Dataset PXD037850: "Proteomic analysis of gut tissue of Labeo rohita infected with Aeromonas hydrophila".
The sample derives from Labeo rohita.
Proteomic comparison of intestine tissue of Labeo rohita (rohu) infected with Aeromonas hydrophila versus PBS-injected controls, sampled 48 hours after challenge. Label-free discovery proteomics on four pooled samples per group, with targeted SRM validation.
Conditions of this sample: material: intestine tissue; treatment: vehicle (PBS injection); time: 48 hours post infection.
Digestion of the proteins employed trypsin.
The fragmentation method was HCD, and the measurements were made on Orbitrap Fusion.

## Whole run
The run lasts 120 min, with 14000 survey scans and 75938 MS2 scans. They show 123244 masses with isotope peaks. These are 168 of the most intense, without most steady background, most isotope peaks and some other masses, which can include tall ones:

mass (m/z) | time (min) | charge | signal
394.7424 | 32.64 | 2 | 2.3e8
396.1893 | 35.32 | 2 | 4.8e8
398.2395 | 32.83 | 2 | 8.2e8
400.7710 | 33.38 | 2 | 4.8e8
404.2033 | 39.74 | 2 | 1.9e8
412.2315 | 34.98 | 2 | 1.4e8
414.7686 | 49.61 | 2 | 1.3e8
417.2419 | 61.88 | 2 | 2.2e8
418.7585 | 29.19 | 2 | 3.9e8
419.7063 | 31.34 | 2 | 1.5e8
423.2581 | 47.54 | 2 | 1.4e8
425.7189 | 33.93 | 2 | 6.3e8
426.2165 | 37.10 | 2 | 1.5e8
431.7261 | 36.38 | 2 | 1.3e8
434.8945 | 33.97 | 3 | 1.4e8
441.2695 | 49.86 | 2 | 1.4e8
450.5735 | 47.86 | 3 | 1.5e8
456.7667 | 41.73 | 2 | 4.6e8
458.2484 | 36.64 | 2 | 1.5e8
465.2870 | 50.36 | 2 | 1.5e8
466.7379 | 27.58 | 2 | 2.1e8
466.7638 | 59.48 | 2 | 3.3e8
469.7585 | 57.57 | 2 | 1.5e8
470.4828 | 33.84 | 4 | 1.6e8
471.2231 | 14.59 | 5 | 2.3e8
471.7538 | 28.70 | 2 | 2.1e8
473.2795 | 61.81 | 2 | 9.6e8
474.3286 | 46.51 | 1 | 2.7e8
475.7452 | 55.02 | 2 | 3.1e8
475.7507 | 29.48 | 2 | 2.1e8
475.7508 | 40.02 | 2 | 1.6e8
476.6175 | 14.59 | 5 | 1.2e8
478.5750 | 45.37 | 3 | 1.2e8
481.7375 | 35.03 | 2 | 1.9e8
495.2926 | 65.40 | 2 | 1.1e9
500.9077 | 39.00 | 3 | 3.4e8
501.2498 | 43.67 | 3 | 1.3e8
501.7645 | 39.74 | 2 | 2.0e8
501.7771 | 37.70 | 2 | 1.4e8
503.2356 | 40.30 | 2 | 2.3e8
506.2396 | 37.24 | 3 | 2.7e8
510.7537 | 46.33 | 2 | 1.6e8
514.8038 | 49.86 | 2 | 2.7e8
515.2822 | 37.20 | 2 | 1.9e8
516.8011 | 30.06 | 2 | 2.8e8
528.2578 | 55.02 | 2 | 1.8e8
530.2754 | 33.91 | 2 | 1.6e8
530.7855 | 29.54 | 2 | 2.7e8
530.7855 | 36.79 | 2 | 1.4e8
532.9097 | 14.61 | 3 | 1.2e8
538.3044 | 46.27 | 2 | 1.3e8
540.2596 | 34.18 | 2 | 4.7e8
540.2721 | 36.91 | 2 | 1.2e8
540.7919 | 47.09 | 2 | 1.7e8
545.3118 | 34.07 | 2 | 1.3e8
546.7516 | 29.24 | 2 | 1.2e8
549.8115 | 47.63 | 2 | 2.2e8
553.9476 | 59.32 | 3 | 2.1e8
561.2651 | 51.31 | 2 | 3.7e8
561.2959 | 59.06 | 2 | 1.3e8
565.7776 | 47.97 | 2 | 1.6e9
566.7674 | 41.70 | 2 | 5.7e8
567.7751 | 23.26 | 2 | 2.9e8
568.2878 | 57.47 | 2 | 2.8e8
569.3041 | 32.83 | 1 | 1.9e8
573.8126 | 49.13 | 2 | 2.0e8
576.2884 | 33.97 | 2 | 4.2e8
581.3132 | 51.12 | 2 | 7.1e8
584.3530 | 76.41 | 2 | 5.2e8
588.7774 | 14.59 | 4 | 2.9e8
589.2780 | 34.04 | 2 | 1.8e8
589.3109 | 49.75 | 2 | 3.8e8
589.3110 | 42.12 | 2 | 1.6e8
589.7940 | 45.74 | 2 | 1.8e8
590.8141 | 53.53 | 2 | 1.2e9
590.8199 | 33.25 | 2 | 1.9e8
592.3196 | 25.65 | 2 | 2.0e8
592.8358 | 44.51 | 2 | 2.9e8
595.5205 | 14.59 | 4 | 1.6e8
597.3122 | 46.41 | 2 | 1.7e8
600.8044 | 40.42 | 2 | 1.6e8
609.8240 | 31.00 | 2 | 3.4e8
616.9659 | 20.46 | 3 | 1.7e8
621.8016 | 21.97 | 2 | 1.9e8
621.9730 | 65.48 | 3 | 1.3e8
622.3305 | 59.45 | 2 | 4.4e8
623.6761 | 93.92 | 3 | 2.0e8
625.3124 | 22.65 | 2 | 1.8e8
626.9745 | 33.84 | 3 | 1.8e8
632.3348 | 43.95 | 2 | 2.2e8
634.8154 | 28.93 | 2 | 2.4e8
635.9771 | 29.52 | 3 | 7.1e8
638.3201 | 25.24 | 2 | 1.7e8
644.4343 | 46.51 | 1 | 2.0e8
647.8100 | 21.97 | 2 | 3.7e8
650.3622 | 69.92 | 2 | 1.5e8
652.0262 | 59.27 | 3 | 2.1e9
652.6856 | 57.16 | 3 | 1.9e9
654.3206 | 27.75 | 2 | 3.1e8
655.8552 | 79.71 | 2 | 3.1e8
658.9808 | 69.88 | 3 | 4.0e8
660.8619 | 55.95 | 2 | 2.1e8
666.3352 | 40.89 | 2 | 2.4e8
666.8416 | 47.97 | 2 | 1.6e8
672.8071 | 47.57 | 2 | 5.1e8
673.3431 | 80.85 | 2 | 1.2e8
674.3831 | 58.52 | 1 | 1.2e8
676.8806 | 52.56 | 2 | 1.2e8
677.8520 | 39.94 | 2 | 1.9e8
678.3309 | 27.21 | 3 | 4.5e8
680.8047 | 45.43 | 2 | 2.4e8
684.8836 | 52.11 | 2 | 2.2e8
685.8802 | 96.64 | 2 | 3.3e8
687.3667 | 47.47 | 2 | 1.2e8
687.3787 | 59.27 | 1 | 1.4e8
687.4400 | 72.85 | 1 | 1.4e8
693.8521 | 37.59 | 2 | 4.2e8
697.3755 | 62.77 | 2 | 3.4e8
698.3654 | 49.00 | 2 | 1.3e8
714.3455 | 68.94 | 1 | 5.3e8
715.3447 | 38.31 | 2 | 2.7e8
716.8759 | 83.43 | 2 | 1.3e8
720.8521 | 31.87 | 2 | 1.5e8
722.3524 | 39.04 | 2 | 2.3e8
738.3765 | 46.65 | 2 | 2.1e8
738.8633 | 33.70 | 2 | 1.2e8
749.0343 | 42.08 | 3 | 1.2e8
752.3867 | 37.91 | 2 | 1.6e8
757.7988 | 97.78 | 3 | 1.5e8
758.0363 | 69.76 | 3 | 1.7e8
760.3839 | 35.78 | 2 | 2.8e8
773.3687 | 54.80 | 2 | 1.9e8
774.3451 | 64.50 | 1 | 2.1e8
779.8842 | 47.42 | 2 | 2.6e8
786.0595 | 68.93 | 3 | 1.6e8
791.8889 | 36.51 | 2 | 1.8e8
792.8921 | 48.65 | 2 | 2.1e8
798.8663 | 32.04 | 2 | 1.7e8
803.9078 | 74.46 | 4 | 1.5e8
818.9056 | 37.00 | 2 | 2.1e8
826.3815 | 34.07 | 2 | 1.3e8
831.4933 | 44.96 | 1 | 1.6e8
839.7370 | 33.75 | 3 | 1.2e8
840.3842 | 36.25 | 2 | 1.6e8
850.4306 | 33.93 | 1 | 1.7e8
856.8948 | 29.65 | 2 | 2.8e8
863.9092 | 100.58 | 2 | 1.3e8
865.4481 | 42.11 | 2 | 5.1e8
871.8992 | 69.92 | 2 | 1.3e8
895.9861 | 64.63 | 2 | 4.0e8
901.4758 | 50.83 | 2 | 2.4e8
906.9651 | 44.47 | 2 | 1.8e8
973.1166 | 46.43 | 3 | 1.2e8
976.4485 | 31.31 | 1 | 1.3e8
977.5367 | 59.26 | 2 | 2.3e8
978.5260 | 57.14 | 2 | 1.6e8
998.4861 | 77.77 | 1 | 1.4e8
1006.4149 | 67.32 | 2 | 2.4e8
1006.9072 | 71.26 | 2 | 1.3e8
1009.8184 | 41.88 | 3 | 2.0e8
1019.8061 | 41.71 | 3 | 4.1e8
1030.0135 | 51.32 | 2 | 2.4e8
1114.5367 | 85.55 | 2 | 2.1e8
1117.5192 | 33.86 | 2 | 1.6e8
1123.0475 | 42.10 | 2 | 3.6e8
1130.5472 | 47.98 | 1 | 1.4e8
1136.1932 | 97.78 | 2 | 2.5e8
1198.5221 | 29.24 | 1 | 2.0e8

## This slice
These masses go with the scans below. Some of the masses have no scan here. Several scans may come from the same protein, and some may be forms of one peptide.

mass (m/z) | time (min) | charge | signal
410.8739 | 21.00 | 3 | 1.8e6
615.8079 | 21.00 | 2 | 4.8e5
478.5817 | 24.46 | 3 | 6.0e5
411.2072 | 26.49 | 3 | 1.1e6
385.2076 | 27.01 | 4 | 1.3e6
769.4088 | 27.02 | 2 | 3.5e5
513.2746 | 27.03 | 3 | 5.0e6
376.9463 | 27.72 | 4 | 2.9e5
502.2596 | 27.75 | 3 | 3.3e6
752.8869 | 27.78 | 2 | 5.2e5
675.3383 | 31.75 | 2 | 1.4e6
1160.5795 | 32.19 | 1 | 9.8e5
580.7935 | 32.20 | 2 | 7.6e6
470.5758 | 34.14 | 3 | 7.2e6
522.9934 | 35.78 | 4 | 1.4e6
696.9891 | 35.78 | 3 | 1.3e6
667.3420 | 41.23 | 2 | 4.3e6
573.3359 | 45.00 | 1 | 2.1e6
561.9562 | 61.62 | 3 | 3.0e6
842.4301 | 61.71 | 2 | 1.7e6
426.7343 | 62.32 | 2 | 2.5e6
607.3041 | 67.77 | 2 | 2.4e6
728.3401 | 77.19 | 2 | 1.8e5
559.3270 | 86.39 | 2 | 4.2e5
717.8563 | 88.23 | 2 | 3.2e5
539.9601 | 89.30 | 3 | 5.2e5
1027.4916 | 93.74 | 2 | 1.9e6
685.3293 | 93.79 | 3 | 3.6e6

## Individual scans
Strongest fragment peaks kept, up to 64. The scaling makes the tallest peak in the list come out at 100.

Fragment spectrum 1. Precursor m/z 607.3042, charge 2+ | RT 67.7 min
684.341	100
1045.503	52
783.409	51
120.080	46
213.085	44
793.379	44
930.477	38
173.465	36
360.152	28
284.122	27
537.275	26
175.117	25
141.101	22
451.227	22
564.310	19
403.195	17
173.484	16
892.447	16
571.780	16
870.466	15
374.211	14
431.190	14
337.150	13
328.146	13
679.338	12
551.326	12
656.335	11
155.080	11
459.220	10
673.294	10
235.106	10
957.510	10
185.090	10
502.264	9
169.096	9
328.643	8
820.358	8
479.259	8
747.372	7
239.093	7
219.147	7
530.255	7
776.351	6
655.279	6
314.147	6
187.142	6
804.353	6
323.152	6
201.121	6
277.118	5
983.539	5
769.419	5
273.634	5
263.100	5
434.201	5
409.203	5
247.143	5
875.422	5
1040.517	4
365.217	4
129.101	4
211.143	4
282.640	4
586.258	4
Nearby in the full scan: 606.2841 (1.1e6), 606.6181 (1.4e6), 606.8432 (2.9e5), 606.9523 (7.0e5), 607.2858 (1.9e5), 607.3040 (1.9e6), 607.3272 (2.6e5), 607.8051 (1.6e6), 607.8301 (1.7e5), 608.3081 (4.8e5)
Assigned peaks: 175.117 y1 | 374.211 y3 | 537.275 y4 | 684.341 y5 | 783.409 y6 | 930.477 y7 | 1045.503 y8 | 571.780 y9++ | 169.096 b2 | 284.122 b3 | 431.190 b4 | 530.255 b5 | 141.101 a2 | 403.195 a4 | 502.264 a5 | 185.090 internal PD-CO | 213.085 internal PD | 219.147 internal FV-CO | 235.106 internal YA | 247.143 internal FV | 263.100 internal DF | 360.152 internal PDF | 459.220 internal PDFV | 120.080 immonium F
Best hit: APDFVFYAQR (very strong)

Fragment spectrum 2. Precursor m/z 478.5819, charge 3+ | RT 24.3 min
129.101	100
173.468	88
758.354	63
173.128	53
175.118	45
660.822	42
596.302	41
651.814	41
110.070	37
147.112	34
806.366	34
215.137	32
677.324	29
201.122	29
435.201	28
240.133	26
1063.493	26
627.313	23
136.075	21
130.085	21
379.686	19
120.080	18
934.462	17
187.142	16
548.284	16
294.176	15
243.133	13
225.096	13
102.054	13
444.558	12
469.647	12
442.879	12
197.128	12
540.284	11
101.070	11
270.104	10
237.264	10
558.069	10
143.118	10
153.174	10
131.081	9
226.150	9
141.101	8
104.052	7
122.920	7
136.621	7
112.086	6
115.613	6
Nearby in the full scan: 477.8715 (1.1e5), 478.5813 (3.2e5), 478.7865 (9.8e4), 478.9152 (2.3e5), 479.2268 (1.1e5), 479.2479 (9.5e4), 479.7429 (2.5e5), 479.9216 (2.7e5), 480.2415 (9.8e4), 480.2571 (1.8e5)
Assigned peaks: 175.118 y1 | 435.201 y3 | 548.284 y4 | 677.324 y5 | 806.366 y6 | 934.462 y7 | 1063.493 y8 | 596.302 y9++ | 660.822 y10++ | 243.133 b2 | 651.814 y10-H2O++ | 215.137 a2 | 102.054 immonium E | 104.052 immonium M | 112.086 immonium R-NH3
Best hit: IEKEKEELMER (very strong)

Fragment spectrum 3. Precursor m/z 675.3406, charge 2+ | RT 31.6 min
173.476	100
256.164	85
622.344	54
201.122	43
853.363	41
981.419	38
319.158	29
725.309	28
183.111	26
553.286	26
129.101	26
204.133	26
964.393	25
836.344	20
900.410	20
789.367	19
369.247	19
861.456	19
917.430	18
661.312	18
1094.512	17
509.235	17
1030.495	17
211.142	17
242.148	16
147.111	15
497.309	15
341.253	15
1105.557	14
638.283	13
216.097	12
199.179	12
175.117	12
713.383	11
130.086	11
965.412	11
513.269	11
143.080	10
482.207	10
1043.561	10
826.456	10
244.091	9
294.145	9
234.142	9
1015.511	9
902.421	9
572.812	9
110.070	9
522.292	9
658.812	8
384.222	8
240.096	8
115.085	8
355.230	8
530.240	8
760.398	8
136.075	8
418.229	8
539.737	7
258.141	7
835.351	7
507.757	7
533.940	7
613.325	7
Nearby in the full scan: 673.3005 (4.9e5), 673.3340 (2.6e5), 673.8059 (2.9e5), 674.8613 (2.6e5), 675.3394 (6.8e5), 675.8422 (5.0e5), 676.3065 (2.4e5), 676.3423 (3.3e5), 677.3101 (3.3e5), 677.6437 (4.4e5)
Assigned peaks: 147.111 y1 | 294.145 y2 | 509.235 y4 | 638.283 y5 | 725.309 y6 | 853.363 y7 | 981.419 y8 | 1094.512 y9 | 143.080 b2 | 256.164 b3 | 369.247 b4 | 497.309 b5 | 129.101 y1-H2O | 130.086 y1-NH3 | 661.312 y6-CH4SO | 789.367 y7-CH4SO | 835.351 y7-H2O | 836.344 y7-NH3 | 917.430 y8-CH4SO | 964.393 y8-NH3 | 482.207 y8-H2O++ | 115.085 a2 | 341.253 a4 | 355.230 internal LLQ
Best hit: AALLQQSESQM(ox)K (very strong)

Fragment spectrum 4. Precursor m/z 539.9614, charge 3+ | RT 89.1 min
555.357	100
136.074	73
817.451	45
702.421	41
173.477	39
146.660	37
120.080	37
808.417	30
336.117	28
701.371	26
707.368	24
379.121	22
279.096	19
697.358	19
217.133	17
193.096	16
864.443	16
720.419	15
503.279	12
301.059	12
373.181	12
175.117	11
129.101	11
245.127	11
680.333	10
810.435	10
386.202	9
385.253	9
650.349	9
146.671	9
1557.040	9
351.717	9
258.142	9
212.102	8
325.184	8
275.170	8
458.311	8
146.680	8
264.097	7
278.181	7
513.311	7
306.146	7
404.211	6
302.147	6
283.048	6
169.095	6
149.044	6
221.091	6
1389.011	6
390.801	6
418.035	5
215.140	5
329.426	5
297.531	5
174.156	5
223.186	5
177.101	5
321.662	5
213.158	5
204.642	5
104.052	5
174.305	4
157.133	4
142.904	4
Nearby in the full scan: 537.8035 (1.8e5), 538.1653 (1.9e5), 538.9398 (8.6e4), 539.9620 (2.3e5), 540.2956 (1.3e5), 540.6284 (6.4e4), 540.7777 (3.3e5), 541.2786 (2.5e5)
Assigned peaks: 275.170 y2 | 404.211 y3 | 503.279 y4 | 650.349 y5 | 707.368 y6 | 808.417 y7 | 212.102 b2 | 325.184 b3 | 697.358 b7 | 129.101 y1-H2O | 258.142 y2-NH3 | 386.202 y3-H2O | 680.333 b7-NH3 | 302.147 internal PFG | 306.146 internal TGF | 373.181 internal PFGA | 120.080 immonium F
Best hit: NPLPFGAITGFVEQK (very strong)

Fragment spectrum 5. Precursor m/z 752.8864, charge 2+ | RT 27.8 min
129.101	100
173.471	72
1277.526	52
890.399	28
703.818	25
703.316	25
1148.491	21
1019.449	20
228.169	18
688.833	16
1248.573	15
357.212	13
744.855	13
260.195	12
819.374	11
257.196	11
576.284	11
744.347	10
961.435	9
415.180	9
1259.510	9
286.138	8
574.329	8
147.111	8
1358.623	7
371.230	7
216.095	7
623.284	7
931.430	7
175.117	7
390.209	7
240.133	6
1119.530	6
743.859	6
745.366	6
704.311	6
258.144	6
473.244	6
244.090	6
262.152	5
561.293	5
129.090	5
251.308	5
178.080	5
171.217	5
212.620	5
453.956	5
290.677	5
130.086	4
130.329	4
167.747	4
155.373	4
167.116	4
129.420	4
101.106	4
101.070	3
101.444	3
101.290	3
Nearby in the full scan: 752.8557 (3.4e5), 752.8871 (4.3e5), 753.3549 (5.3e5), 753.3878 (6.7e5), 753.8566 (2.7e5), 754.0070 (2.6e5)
Assigned peaks: 147.111 y1 | 260.195 y2 | 574.329 y4 | 1119.530 y9 | 1248.573 y10 | 688.833 y11++ | 257.196 b2 | 931.430 b8 | 623.284 b10++ | 129.101 y1-H2O | 130.086 y1-NH3 | 371.230 y3-NH3 | 101.106 a1 | 101.070 immonium Q
Best hit: KKEEEASEWQIK (strong)

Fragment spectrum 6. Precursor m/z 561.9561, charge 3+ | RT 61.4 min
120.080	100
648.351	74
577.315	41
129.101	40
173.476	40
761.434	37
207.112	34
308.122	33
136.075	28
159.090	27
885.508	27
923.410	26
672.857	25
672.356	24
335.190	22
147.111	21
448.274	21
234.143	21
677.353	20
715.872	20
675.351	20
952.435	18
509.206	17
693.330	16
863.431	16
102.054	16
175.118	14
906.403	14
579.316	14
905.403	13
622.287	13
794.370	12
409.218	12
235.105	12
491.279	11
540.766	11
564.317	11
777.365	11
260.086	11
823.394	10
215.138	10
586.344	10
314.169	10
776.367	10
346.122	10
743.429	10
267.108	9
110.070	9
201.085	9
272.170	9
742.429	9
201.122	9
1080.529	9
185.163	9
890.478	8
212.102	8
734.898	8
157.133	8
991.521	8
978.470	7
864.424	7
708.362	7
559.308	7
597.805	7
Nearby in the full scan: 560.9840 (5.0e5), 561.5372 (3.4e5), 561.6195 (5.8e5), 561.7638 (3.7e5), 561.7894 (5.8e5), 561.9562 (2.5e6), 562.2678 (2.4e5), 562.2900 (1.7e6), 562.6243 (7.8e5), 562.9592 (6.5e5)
Assigned peaks: 147.111 y1 | 234.143 y2 | 335.190 y3 | 448.274 y4 | 577.315 y5 | 648.351 y6 | 761.434 y7 | 890.478 y8 | 991.521 y9 | 509.206 b4 | 622.287 b5 | 693.330 b6 | 794.370 b7 | 923.410 b8 | 129.101 y1-H2O | 159.090 y3-H2O++ | 559.308 y5-H2O | 743.429 y7-H2O | 579.316 y11-H2O++ | 776.367 b7-H2O | 905.403 b8-H2O | 314.169 internal ELA | 102.054 immonium E | 110.070 immonium H | 906.403 b8-H2O M+1
Best hit: NQEHLATELAELTSK (very strong)

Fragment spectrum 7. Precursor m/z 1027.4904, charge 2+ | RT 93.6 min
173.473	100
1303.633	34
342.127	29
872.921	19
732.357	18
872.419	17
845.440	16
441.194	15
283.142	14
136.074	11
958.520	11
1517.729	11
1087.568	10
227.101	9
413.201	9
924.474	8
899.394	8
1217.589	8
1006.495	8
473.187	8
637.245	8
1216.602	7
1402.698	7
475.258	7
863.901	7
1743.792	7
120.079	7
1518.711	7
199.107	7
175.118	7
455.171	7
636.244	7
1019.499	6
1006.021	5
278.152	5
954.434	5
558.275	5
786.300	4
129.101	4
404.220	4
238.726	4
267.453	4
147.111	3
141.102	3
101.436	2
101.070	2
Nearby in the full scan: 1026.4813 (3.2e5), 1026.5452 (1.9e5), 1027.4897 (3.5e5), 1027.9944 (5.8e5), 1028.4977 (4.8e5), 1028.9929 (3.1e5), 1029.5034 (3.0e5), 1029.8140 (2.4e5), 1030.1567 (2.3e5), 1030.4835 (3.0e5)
Assigned peaks: 175.118 y1 | 404.220 y3 | 475.258 y4 | 732.357 y6 | 845.440 y7 | 958.520 y8 | 1087.568 y9 | 1216.602 y10 | 1303.633 y11 | 1402.698 y12 | 1517.729 y13 | 872.419 y15++ | 863.901 y15-NH3++ | 283.142 a2 | 342.127 internal PED | 441.194 internal PEDV | 101.070 immonium Q | 120.079 immonium F | 136.074 immonium Y | 872.921 y15++ M+1
Best hit: FYPEDVSEELIQEATQR (very strong)

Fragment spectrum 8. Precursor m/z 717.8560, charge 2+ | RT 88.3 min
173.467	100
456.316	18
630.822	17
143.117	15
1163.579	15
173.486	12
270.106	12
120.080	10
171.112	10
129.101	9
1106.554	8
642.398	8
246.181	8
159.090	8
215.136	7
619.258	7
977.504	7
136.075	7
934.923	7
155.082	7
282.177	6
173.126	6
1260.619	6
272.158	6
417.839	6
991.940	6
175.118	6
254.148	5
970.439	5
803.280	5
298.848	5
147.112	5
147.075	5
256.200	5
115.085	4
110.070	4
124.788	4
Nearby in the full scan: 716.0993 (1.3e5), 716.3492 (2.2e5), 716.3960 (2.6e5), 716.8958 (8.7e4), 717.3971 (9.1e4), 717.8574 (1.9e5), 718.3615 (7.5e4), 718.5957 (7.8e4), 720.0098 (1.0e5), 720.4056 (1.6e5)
Assigned peaks: 147.112 y1 | 246.181 y2 | 456.316 y4 | 642.398 y5 | 1106.554 y8 | 1163.579 y9 | 1260.619 y10 | 630.822 y10++ | 129.101 y1-H2O | 147.075 a2 | 270.106 internal PGD | 136.075 immonium Y | 159.090 immonium W
Best hit: SSPGDWYWPLVK (very strong)

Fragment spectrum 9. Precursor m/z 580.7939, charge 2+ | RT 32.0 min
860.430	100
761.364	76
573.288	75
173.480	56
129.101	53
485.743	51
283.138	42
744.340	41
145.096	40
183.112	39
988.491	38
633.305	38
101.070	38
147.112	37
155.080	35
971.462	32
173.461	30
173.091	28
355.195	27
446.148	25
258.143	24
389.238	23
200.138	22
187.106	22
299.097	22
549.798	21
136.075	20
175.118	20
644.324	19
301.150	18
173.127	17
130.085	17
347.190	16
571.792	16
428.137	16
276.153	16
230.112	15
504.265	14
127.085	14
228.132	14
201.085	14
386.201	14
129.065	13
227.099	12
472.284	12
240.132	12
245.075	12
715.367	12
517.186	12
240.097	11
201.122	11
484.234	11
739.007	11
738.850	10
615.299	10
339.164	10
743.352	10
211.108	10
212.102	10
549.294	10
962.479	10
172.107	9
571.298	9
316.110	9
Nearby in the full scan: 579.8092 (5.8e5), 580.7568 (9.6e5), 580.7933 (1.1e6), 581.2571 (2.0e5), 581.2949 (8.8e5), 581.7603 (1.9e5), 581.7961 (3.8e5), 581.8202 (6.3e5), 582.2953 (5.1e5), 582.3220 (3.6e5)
Assigned peaks: 147.112 y1 | 276.153 y2 | 389.238 y3 | 504.265 y4 | 633.305 y5 | 761.364 y6 | 860.430 y7 | 988.491 y8 | 173.091 b2 | 301.150 b3 | 129.101 y1-H2O | 130.085 y1-NH3 | 258.143 y2-H2O | 615.299 y5-H2O | 743.352 y6-H2O | 744.340 y6-NH3 | 971.462 y8-NH3 | 485.743 y8-H2O++ | 155.080 b2-H2O | 283.138 b3-H2O | 145.096 a2 | 571.792 prec-H2O++ | 200.138 internal QV-CO | 212.102 internal TQ-H2O | 228.132 internal QV | 230.112 internal TQ | 245.075 internal ED | 101.070 immonium Q
Best hit: ATQVQEDLEK (very strong)

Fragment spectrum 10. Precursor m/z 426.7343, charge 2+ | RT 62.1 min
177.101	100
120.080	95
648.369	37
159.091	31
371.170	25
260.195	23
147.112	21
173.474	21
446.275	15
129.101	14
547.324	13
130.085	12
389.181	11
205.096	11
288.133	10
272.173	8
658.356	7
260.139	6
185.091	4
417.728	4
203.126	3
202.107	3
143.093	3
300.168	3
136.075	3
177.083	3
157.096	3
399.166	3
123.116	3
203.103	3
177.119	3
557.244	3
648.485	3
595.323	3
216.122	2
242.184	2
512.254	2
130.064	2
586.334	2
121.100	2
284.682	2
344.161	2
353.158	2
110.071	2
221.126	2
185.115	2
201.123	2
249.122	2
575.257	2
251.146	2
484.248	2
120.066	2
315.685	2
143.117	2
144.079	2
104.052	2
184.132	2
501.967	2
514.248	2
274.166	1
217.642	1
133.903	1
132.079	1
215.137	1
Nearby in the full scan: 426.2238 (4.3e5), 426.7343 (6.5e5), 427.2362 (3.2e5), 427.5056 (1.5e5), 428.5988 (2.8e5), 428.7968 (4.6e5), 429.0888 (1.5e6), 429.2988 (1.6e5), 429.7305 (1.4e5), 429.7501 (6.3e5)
Assigned peaks: 147.112 y1 | 260.195 y2 | 446.275 y3 | 547.324 y4 | 274.166 y4++ | 648.369 y5 | 205.096 b2 | 129.101 y1-H2O | 130.085 y1-NH3 | 242.184 y2-H2O | 315.685 y5-H2O++ | 288.133 b3-H2O | 389.181 b4-H2O | 575.257 b5-H2O | 177.101 a2 | 417.728 prec-H2O++ | 185.091 internal TT-H2O | 203.103 internal TT | 221.126 internal FT-CO | 249.122 internal FT | 272.173 internal WL-CO | 300.168 internal WL | 120.080 immonium F | 159.091 immonium W
Best hit: GFTTWLK (very strong)

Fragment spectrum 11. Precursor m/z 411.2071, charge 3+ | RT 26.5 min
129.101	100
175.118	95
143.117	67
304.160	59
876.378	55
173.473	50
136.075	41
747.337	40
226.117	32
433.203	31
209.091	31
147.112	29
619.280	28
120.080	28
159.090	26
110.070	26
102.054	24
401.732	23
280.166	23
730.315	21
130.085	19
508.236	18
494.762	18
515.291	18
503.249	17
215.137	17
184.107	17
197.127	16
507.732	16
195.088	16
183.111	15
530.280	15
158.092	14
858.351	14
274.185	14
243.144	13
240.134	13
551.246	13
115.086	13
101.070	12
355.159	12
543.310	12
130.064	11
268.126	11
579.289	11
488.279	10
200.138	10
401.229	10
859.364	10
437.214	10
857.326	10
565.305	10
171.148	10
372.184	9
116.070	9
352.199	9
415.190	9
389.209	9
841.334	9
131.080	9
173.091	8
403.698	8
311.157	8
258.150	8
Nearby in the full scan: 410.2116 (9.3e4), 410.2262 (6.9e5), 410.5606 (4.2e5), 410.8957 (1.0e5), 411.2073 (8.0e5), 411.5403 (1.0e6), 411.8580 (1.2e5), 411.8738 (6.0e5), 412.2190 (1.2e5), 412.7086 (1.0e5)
Assigned peaks: 175.118 y1 | 304.160 y2 | 433.203 y3 | 619.280 y4 | 747.337 y5 | 876.378 y6 | 158.092 y1-NH3 | 415.190 y3-H2O | 730.315 y5-NH3 | 551.246 y8-NH3++ | 200.138 a2 | 372.184 internal NKE | 101.070 immonium Q | 102.054 immonium E | 159.090 immonium W
Best hit: LNKEQWEER (very strong)

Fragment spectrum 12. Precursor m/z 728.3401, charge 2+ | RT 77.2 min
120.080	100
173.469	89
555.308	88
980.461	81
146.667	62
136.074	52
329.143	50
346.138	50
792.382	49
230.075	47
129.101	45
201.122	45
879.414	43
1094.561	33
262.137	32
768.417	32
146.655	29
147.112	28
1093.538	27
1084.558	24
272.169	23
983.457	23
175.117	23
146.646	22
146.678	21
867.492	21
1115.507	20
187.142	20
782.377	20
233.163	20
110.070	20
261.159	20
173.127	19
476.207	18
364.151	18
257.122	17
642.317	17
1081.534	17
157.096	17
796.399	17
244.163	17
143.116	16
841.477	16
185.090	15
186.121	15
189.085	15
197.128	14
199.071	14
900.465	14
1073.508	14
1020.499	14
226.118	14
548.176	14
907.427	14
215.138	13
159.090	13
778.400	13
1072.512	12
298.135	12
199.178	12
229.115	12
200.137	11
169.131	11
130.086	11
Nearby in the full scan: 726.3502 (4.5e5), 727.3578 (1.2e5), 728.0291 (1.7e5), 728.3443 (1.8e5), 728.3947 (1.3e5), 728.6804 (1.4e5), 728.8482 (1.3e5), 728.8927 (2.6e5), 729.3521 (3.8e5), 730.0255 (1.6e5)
Assigned peaks: no assignments
Best hit: unidentified

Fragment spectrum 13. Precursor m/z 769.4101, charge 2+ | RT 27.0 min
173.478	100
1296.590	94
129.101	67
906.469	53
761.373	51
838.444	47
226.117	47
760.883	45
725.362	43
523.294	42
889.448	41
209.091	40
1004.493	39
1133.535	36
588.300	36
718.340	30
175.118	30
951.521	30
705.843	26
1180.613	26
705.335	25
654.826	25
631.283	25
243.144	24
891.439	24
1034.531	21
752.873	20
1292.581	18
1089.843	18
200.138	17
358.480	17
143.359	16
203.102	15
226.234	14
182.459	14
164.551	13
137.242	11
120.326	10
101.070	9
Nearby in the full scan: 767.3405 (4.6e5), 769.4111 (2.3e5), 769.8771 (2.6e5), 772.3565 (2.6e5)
Assigned peaks: 175.118 y1 | 588.300 y5 | 725.362 y6 | 838.444 y7 | 951.521 y8 | 1180.613 y10 | 654.826 y11++ | 1004.493 b9-NH3 | 1133.535 b10-NH3 | 760.883 prec-NH3++ | 101.070 immonium Q
Best hit: KTQNDIIHAENVR (very strong)

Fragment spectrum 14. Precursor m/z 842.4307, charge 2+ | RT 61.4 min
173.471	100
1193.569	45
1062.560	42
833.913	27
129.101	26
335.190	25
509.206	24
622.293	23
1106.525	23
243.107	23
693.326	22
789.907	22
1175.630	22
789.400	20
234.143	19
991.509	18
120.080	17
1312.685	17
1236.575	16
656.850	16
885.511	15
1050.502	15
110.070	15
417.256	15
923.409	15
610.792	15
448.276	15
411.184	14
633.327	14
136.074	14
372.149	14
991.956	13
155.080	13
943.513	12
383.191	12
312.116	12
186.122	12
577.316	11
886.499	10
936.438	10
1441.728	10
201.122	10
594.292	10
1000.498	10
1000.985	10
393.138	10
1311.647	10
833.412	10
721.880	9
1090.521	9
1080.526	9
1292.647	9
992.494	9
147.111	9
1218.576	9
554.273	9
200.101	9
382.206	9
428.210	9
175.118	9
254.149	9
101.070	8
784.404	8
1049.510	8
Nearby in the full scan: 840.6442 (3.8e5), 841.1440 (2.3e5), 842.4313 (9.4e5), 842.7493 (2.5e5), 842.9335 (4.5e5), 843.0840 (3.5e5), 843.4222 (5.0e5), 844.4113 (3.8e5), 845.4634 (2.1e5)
The same neutral mass as scan 6, at another charge and at about the same time. The peaks in common include that scan's b6, b8, y1, y2, y3, y4, y5 and y9.
Assigned peaks: 147.111 y1 | 234.143 y2 | 335.190 y3 | 448.276 y4 | 577.316 y5 | 991.509 y9 | 1062.560 y10 | 1175.630 y11 | 1312.685 y12 | 656.850 y12++ | 1441.728 y13 | 243.107 b2 | 372.149 b3 | 509.206 b4 | 622.293 b5 | 693.326 b6 | 923.409 b8 | 554.273 b10++ | 1236.575 b11 | 129.101 y1-H2O | 1090.521 b10-NH3 | 1218.576 b11-H2O | 594.292 a5 | 833.412 prec-H2O++ | 833.913 prec-NH3++ | 101.070 immonium Q | 110.070 immonium H
Best hit: NQEHLATELAELTSK (very strong)

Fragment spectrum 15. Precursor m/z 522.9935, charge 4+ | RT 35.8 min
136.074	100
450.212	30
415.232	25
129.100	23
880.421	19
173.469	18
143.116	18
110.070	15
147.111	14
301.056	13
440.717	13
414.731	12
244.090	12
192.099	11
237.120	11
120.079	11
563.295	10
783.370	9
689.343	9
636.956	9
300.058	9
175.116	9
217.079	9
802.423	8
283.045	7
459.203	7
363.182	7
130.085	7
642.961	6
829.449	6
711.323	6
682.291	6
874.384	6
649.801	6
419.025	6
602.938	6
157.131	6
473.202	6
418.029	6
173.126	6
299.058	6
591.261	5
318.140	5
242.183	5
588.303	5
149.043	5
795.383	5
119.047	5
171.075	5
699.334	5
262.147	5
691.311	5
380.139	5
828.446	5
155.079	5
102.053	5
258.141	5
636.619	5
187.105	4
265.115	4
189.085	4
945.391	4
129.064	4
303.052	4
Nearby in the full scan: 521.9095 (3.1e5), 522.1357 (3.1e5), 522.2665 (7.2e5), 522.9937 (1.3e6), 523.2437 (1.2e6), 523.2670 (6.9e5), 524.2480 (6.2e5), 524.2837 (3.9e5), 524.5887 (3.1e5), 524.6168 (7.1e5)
Assigned peaks: 147.111 y1 | 363.182 y3 | 450.212 y4 | 563.295 y5 | 783.370 y7 | 880.421 y8 | 440.717 y8++ | 265.115 b2 | 380.139 b3 | 682.291 b12++ | 129.100 y1-H2O | 130.085 y1-NH3 | 258.141 y2-H2O | 237.120 a2 | 318.140 internal PGY | 102.053 immonium E | 110.070 immonium H | 136.074 immonium Y
Best hit: YTDYNKDAHTPGYLSSEK (strong)

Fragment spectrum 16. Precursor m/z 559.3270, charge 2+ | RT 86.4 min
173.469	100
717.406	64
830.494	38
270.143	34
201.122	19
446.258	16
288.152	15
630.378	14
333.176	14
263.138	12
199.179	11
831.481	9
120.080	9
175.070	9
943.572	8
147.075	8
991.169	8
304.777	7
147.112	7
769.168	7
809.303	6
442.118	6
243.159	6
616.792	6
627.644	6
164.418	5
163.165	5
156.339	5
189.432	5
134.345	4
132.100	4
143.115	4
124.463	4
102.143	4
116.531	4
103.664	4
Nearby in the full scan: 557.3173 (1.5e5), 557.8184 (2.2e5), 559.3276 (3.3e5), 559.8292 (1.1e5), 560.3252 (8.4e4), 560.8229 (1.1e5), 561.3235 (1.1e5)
Assigned peaks: 147.112 y1 | 333.176 y3 | 446.258 y4 | 630.378 y6 | 717.406 y7 | 830.494 y8 | 943.572 y9 | 175.070 b2 | 288.152 b3 | 270.143 b3-H2O | 147.075 a2 | 201.122 internal SL
Best hit: SSLLSAILGEK (very strong)

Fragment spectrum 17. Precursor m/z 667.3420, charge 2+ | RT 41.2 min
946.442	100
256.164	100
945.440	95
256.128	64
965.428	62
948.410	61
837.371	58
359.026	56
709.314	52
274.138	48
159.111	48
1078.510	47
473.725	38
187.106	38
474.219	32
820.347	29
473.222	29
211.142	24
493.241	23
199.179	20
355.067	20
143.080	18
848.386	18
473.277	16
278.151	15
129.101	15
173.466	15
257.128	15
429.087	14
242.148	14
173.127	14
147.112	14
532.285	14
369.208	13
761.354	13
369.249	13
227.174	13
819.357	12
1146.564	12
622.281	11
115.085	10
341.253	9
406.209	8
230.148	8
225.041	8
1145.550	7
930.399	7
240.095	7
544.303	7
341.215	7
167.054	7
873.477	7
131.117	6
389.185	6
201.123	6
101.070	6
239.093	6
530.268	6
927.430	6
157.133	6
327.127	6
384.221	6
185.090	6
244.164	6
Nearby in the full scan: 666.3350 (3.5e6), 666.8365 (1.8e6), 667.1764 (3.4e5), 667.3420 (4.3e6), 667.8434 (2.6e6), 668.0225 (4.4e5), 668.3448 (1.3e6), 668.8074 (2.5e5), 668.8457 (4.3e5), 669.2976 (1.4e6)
Against scan 3, this peptide measures about 16.00 Da lighter. The peaks in common include scan 3's b2, b3, b4 and y1. Moved by the same mass: that scan's y2 to 278.151, y4 to 493.241, y5 to 622.281, y6 to 709.314, y7 to 837.371.
Assigned peaks: 147.112 y1 | 278.151 y2 | 406.209 y3 | 493.241 y4 | 622.281 y5 | 709.314 y6 | 837.371 y7 | 965.428 y8 | 1078.510 y9 | 143.080 b2 | 256.164 b3 | 369.249 b4 | 129.101 y1-H2O | 389.185 y3-NH3 | 819.357 y7-H2O | 820.347 y7-NH3 | 948.410 y8-NH3 | 115.085 a2 | 341.253 a4 | 101.070 immonium Q
Best hit: AALLQQSESQMK (very strong)
Looks chimeric with: SVSLPSGC(cam)APAGTK/2 at m/z 666.34, with 187.106 b2 | 274.138 b3 | 544.303 y6 | 761.354 y8 | 848.386 y9 | 945.440 y10 | 1145.550 y12

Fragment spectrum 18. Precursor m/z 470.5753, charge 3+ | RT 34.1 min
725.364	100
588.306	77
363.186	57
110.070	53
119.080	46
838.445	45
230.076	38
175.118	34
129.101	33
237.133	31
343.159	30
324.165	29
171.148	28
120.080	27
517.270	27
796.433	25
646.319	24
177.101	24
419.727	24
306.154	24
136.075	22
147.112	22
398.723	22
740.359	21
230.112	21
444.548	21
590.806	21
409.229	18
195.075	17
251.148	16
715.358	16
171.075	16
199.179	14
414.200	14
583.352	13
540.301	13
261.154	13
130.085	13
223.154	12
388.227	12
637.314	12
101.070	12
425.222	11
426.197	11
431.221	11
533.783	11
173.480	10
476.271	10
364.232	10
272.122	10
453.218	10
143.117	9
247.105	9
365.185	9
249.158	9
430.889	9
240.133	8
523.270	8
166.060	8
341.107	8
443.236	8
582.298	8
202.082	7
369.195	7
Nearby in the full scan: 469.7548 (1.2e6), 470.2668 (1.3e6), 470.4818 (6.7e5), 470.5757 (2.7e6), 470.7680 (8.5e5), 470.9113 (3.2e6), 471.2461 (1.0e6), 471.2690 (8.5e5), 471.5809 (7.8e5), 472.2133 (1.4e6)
Relative to scan 13, the neutral mass is about 128.10 Da lighter. Recurring here: that scan's y1, y5, y6 and y7.
Assigned peaks: 175.118 y1 | 388.227 y3 | 517.270 y4 | 588.306 y5 | 725.364 y6 | 363.186 y6++ | 838.445 y7 | 419.727 y7++ | 476.271 y8++ | 533.783 y9++ | 590.806 y10++ | 230.112 b2 | 646.319 y11-NH3++ | 343.159 internal NDI | 364.232 internal IIH | 101.070 immonium Q | 110.070 immonium H
Best hit: TQNDIIHAENVR (very strong)

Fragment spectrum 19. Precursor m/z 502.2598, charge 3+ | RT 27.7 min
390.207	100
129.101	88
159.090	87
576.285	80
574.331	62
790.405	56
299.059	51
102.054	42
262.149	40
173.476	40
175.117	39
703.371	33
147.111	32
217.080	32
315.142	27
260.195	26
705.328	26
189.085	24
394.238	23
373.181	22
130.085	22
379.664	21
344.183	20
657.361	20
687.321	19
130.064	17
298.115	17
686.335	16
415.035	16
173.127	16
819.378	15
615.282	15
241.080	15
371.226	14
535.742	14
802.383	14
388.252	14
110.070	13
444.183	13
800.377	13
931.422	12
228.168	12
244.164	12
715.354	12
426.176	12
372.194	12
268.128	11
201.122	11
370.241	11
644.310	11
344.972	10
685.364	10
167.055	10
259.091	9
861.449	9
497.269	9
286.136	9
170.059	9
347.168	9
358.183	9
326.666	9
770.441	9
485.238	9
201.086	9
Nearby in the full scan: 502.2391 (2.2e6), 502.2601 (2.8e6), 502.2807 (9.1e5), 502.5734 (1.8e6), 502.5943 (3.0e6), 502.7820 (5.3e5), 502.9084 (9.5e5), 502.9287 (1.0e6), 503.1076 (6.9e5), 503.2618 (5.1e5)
The same neutral mass as scan 5, at another charge and at about the same time. The peaks in common include that scan's b8, y1, y2 and y4.
Assigned peaks: 147.111 y1 | 260.195 y2 | 388.252 y3 | 574.331 y4 | 703.371 y5 | 790.405 y6 | 861.449 y7 | 129.101 b2++ | 644.310 b5 | 715.354 b6 | 358.183 b6++ | 802.383 b7 | 931.422 b8 | 130.085 y1-NH3 | 370.241 y3-H2O | 371.226 y3-NH3 | 685.364 y5-H2O | 686.335 y5-NH3 | 497.269 b4-H2O | 426.176 internal EWQ-H2O | 444.183 internal EWQ | 102.054 immonium E | 159.090 immonium W
Best hit: KKEEEASEWQIK (very strong)

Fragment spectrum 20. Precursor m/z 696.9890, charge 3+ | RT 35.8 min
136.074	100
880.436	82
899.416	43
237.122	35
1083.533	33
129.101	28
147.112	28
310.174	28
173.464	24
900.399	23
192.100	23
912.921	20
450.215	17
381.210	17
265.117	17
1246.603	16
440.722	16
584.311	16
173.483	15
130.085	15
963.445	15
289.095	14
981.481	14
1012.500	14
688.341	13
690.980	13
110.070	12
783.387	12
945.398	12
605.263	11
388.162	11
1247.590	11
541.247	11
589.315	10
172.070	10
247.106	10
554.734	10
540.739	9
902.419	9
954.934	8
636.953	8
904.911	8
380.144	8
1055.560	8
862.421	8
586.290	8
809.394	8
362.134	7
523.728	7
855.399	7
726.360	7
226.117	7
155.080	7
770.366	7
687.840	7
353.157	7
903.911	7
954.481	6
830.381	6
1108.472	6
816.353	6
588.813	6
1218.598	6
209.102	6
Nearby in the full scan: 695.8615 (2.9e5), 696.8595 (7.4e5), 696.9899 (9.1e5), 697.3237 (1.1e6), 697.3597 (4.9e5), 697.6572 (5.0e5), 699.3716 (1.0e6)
Same neutral mass as scan 15, at another charge and at about the same time. Recurring here: that scan's b2, b3, y1, y4, y7, y8 and y8++.
Assigned peaks: 147.112 y1 | 450.215 y4 | 726.360 y6 | 783.387 y7 | 880.436 y8 | 440.722 y8++ | 981.481 y9 | 855.399 y15++ | 912.921 y16++ | 963.445 y17++ | 265.117 b2 | 380.144 b3 | 1108.472 b9 | 554.734 b9++ | 605.263 b10++ | 129.101 y1-H2O | 130.085 y1-NH3 | 862.421 y8-H2O | 586.290 y11-H2O++ | 903.911 y16-H2O++ | 954.934 y17-NH3++ | 247.106 b2-H2O | 362.134 b3-H2O | 237.122 a2 | 690.980 prec-H2O+++ | 155.080 internal PG | 209.102 internal AH | 110.070 immonium H | 136.074 immonium Y
Best hit: YTDYNKDAHTPGYLSSEK (very strong)

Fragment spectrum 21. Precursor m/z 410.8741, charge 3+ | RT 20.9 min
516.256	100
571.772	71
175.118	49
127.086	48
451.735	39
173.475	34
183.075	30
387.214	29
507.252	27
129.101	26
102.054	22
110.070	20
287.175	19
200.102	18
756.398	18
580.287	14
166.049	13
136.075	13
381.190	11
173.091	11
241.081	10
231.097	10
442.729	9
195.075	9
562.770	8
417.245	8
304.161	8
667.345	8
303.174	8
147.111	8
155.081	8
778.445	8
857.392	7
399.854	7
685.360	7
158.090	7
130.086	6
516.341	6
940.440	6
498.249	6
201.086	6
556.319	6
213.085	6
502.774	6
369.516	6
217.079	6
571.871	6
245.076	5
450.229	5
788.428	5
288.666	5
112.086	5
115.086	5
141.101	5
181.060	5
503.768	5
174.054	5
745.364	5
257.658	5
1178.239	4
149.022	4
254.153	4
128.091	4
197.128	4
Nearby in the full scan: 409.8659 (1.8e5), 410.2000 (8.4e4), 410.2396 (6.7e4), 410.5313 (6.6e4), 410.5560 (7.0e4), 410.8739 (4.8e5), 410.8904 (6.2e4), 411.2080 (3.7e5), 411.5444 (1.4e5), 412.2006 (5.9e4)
Assigned peaks: 175.118 y1 | 304.161 y2 | 417.245 y3 | 287.175 y4++ | 387.214 y6++ | 451.735 y7++ | 516.256 y8++ | 580.287 y9++ | 200.102 b2 | 158.090 y1-NH3 | 556.319 y4-NH3 | 685.360 y5-NH3 | 756.398 y6-NH3 | 442.729 y7-H2O++ | 507.252 y8-H2O++ | 571.772 y9-NH3++ | 183.075 b2-NH3 | 173.091 internal EA-CO | 201.086 internal EA | 102.054 immonium E | 112.086 immonium R-NH3
Best hit: AQEEAERLER (very strong)

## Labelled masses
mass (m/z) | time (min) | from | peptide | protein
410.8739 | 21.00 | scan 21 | AQEEAERLER | Moesin (A0ABQ8MPR9)
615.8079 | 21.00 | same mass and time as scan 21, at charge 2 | AQEEAERLER | Moesin (A0ABQ8MPR9)
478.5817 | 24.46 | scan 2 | IEKEKEELMER | Moesin (A0ABQ8MPR9)
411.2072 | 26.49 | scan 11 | LNKEQWEER | Moesin (A0ABQ8MPR9)
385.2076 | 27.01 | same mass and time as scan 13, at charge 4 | KTQNDIIHAENVR | Moesin (A0ABQ8MPR9)
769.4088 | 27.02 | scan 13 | KTQNDIIHAENVR | Moesin (A0ABQ8MPR9)
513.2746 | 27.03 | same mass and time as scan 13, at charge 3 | KTQNDIIHAENVR | Moesin (A0ABQ8MPR9)
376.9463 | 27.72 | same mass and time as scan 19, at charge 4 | KKEEEASEWQIK | Moesin (A0ABQ8MPR9)
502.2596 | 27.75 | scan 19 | KKEEEASEWQIK | Moesin (A0ABQ8MPR9)
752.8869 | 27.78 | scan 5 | KKEEEASEWQIK | Moesin (A0ABQ8MPR9)
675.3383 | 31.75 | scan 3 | AALLQQSESQM(ox)K | Moesin (A0ABQ8MPR9)
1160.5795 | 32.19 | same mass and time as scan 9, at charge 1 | ATQVQEDLEK | Moesin (A0ABQ8MPR9)
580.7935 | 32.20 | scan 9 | ATQVQEDLEK | Moesin (A0ABQ8MPR9)
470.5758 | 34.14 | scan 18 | TQNDIIHAENVR | Moesin (A0ABQ8MPR9)
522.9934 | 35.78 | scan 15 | YTDYNKDAHTPGYLSSEK | Moesin (A0ABQ8MPR9)
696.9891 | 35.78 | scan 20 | YTDYNKDAHTPGYLSSEK | Moesin (A0ABQ8MPR9)
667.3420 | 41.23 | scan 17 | AALLQQSESQMK | Moesin (A0ABQ8MPR9)
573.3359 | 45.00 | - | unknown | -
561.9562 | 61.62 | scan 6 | NQEHLATELAELTSK | Moesin (A0ABQ8MPR9)
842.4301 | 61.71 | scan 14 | NQEHLATELAELTSK | Moesin (A0ABQ8MPR9)
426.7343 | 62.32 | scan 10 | GFTTWLK | Moesin (A0ABQ8MPR9)
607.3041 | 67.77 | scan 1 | APDFVFYAQR | Moesin (A0ABQ8MPR9)
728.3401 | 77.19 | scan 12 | unknown | -
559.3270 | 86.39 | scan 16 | SSLLSAILGEK | Nuclear GTPase SLIP-GC (A0ABQ8LT15)
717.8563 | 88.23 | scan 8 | SSPGDWYWPLVK | Nuclear GTPase SLIP-GC (A0ABQ8LT15)
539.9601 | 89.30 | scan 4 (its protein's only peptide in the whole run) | NPLPFGAITGFVEQK | C-C motif chemokine 20-like protein (A0A498NGH1) (rests on one peptide)
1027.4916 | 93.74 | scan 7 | FYPEDVSEELIQEATQR | Moesin (A0ABQ8MPR9)
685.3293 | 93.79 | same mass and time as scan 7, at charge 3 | FYPEDVSEELIQEATQR | Moesin (A0ABQ8MPR9)

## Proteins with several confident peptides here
- Scans 1, 2, 3, 5, 6, 7, 9, 10, 11, 13, 14, 15, 17, 18, 19, 20 and 21: 13 peptides of Moesin (H4Q32_003146, A0ABQ8MPR9). These scans cover residues 68-74, 98-114, 172-189, 201-209, 302-311, 378-388, 420-429, 439-465, 475-496 and 578-590 of its 617 residues.
- Scans 8 and 16: 2 peptides of Nuclear GTPase SLIP-GC (H4Q32_006425, A0ABQ8LT15). These scans cover residues 3215-3225 and 3351-3362 of its 3784 residues.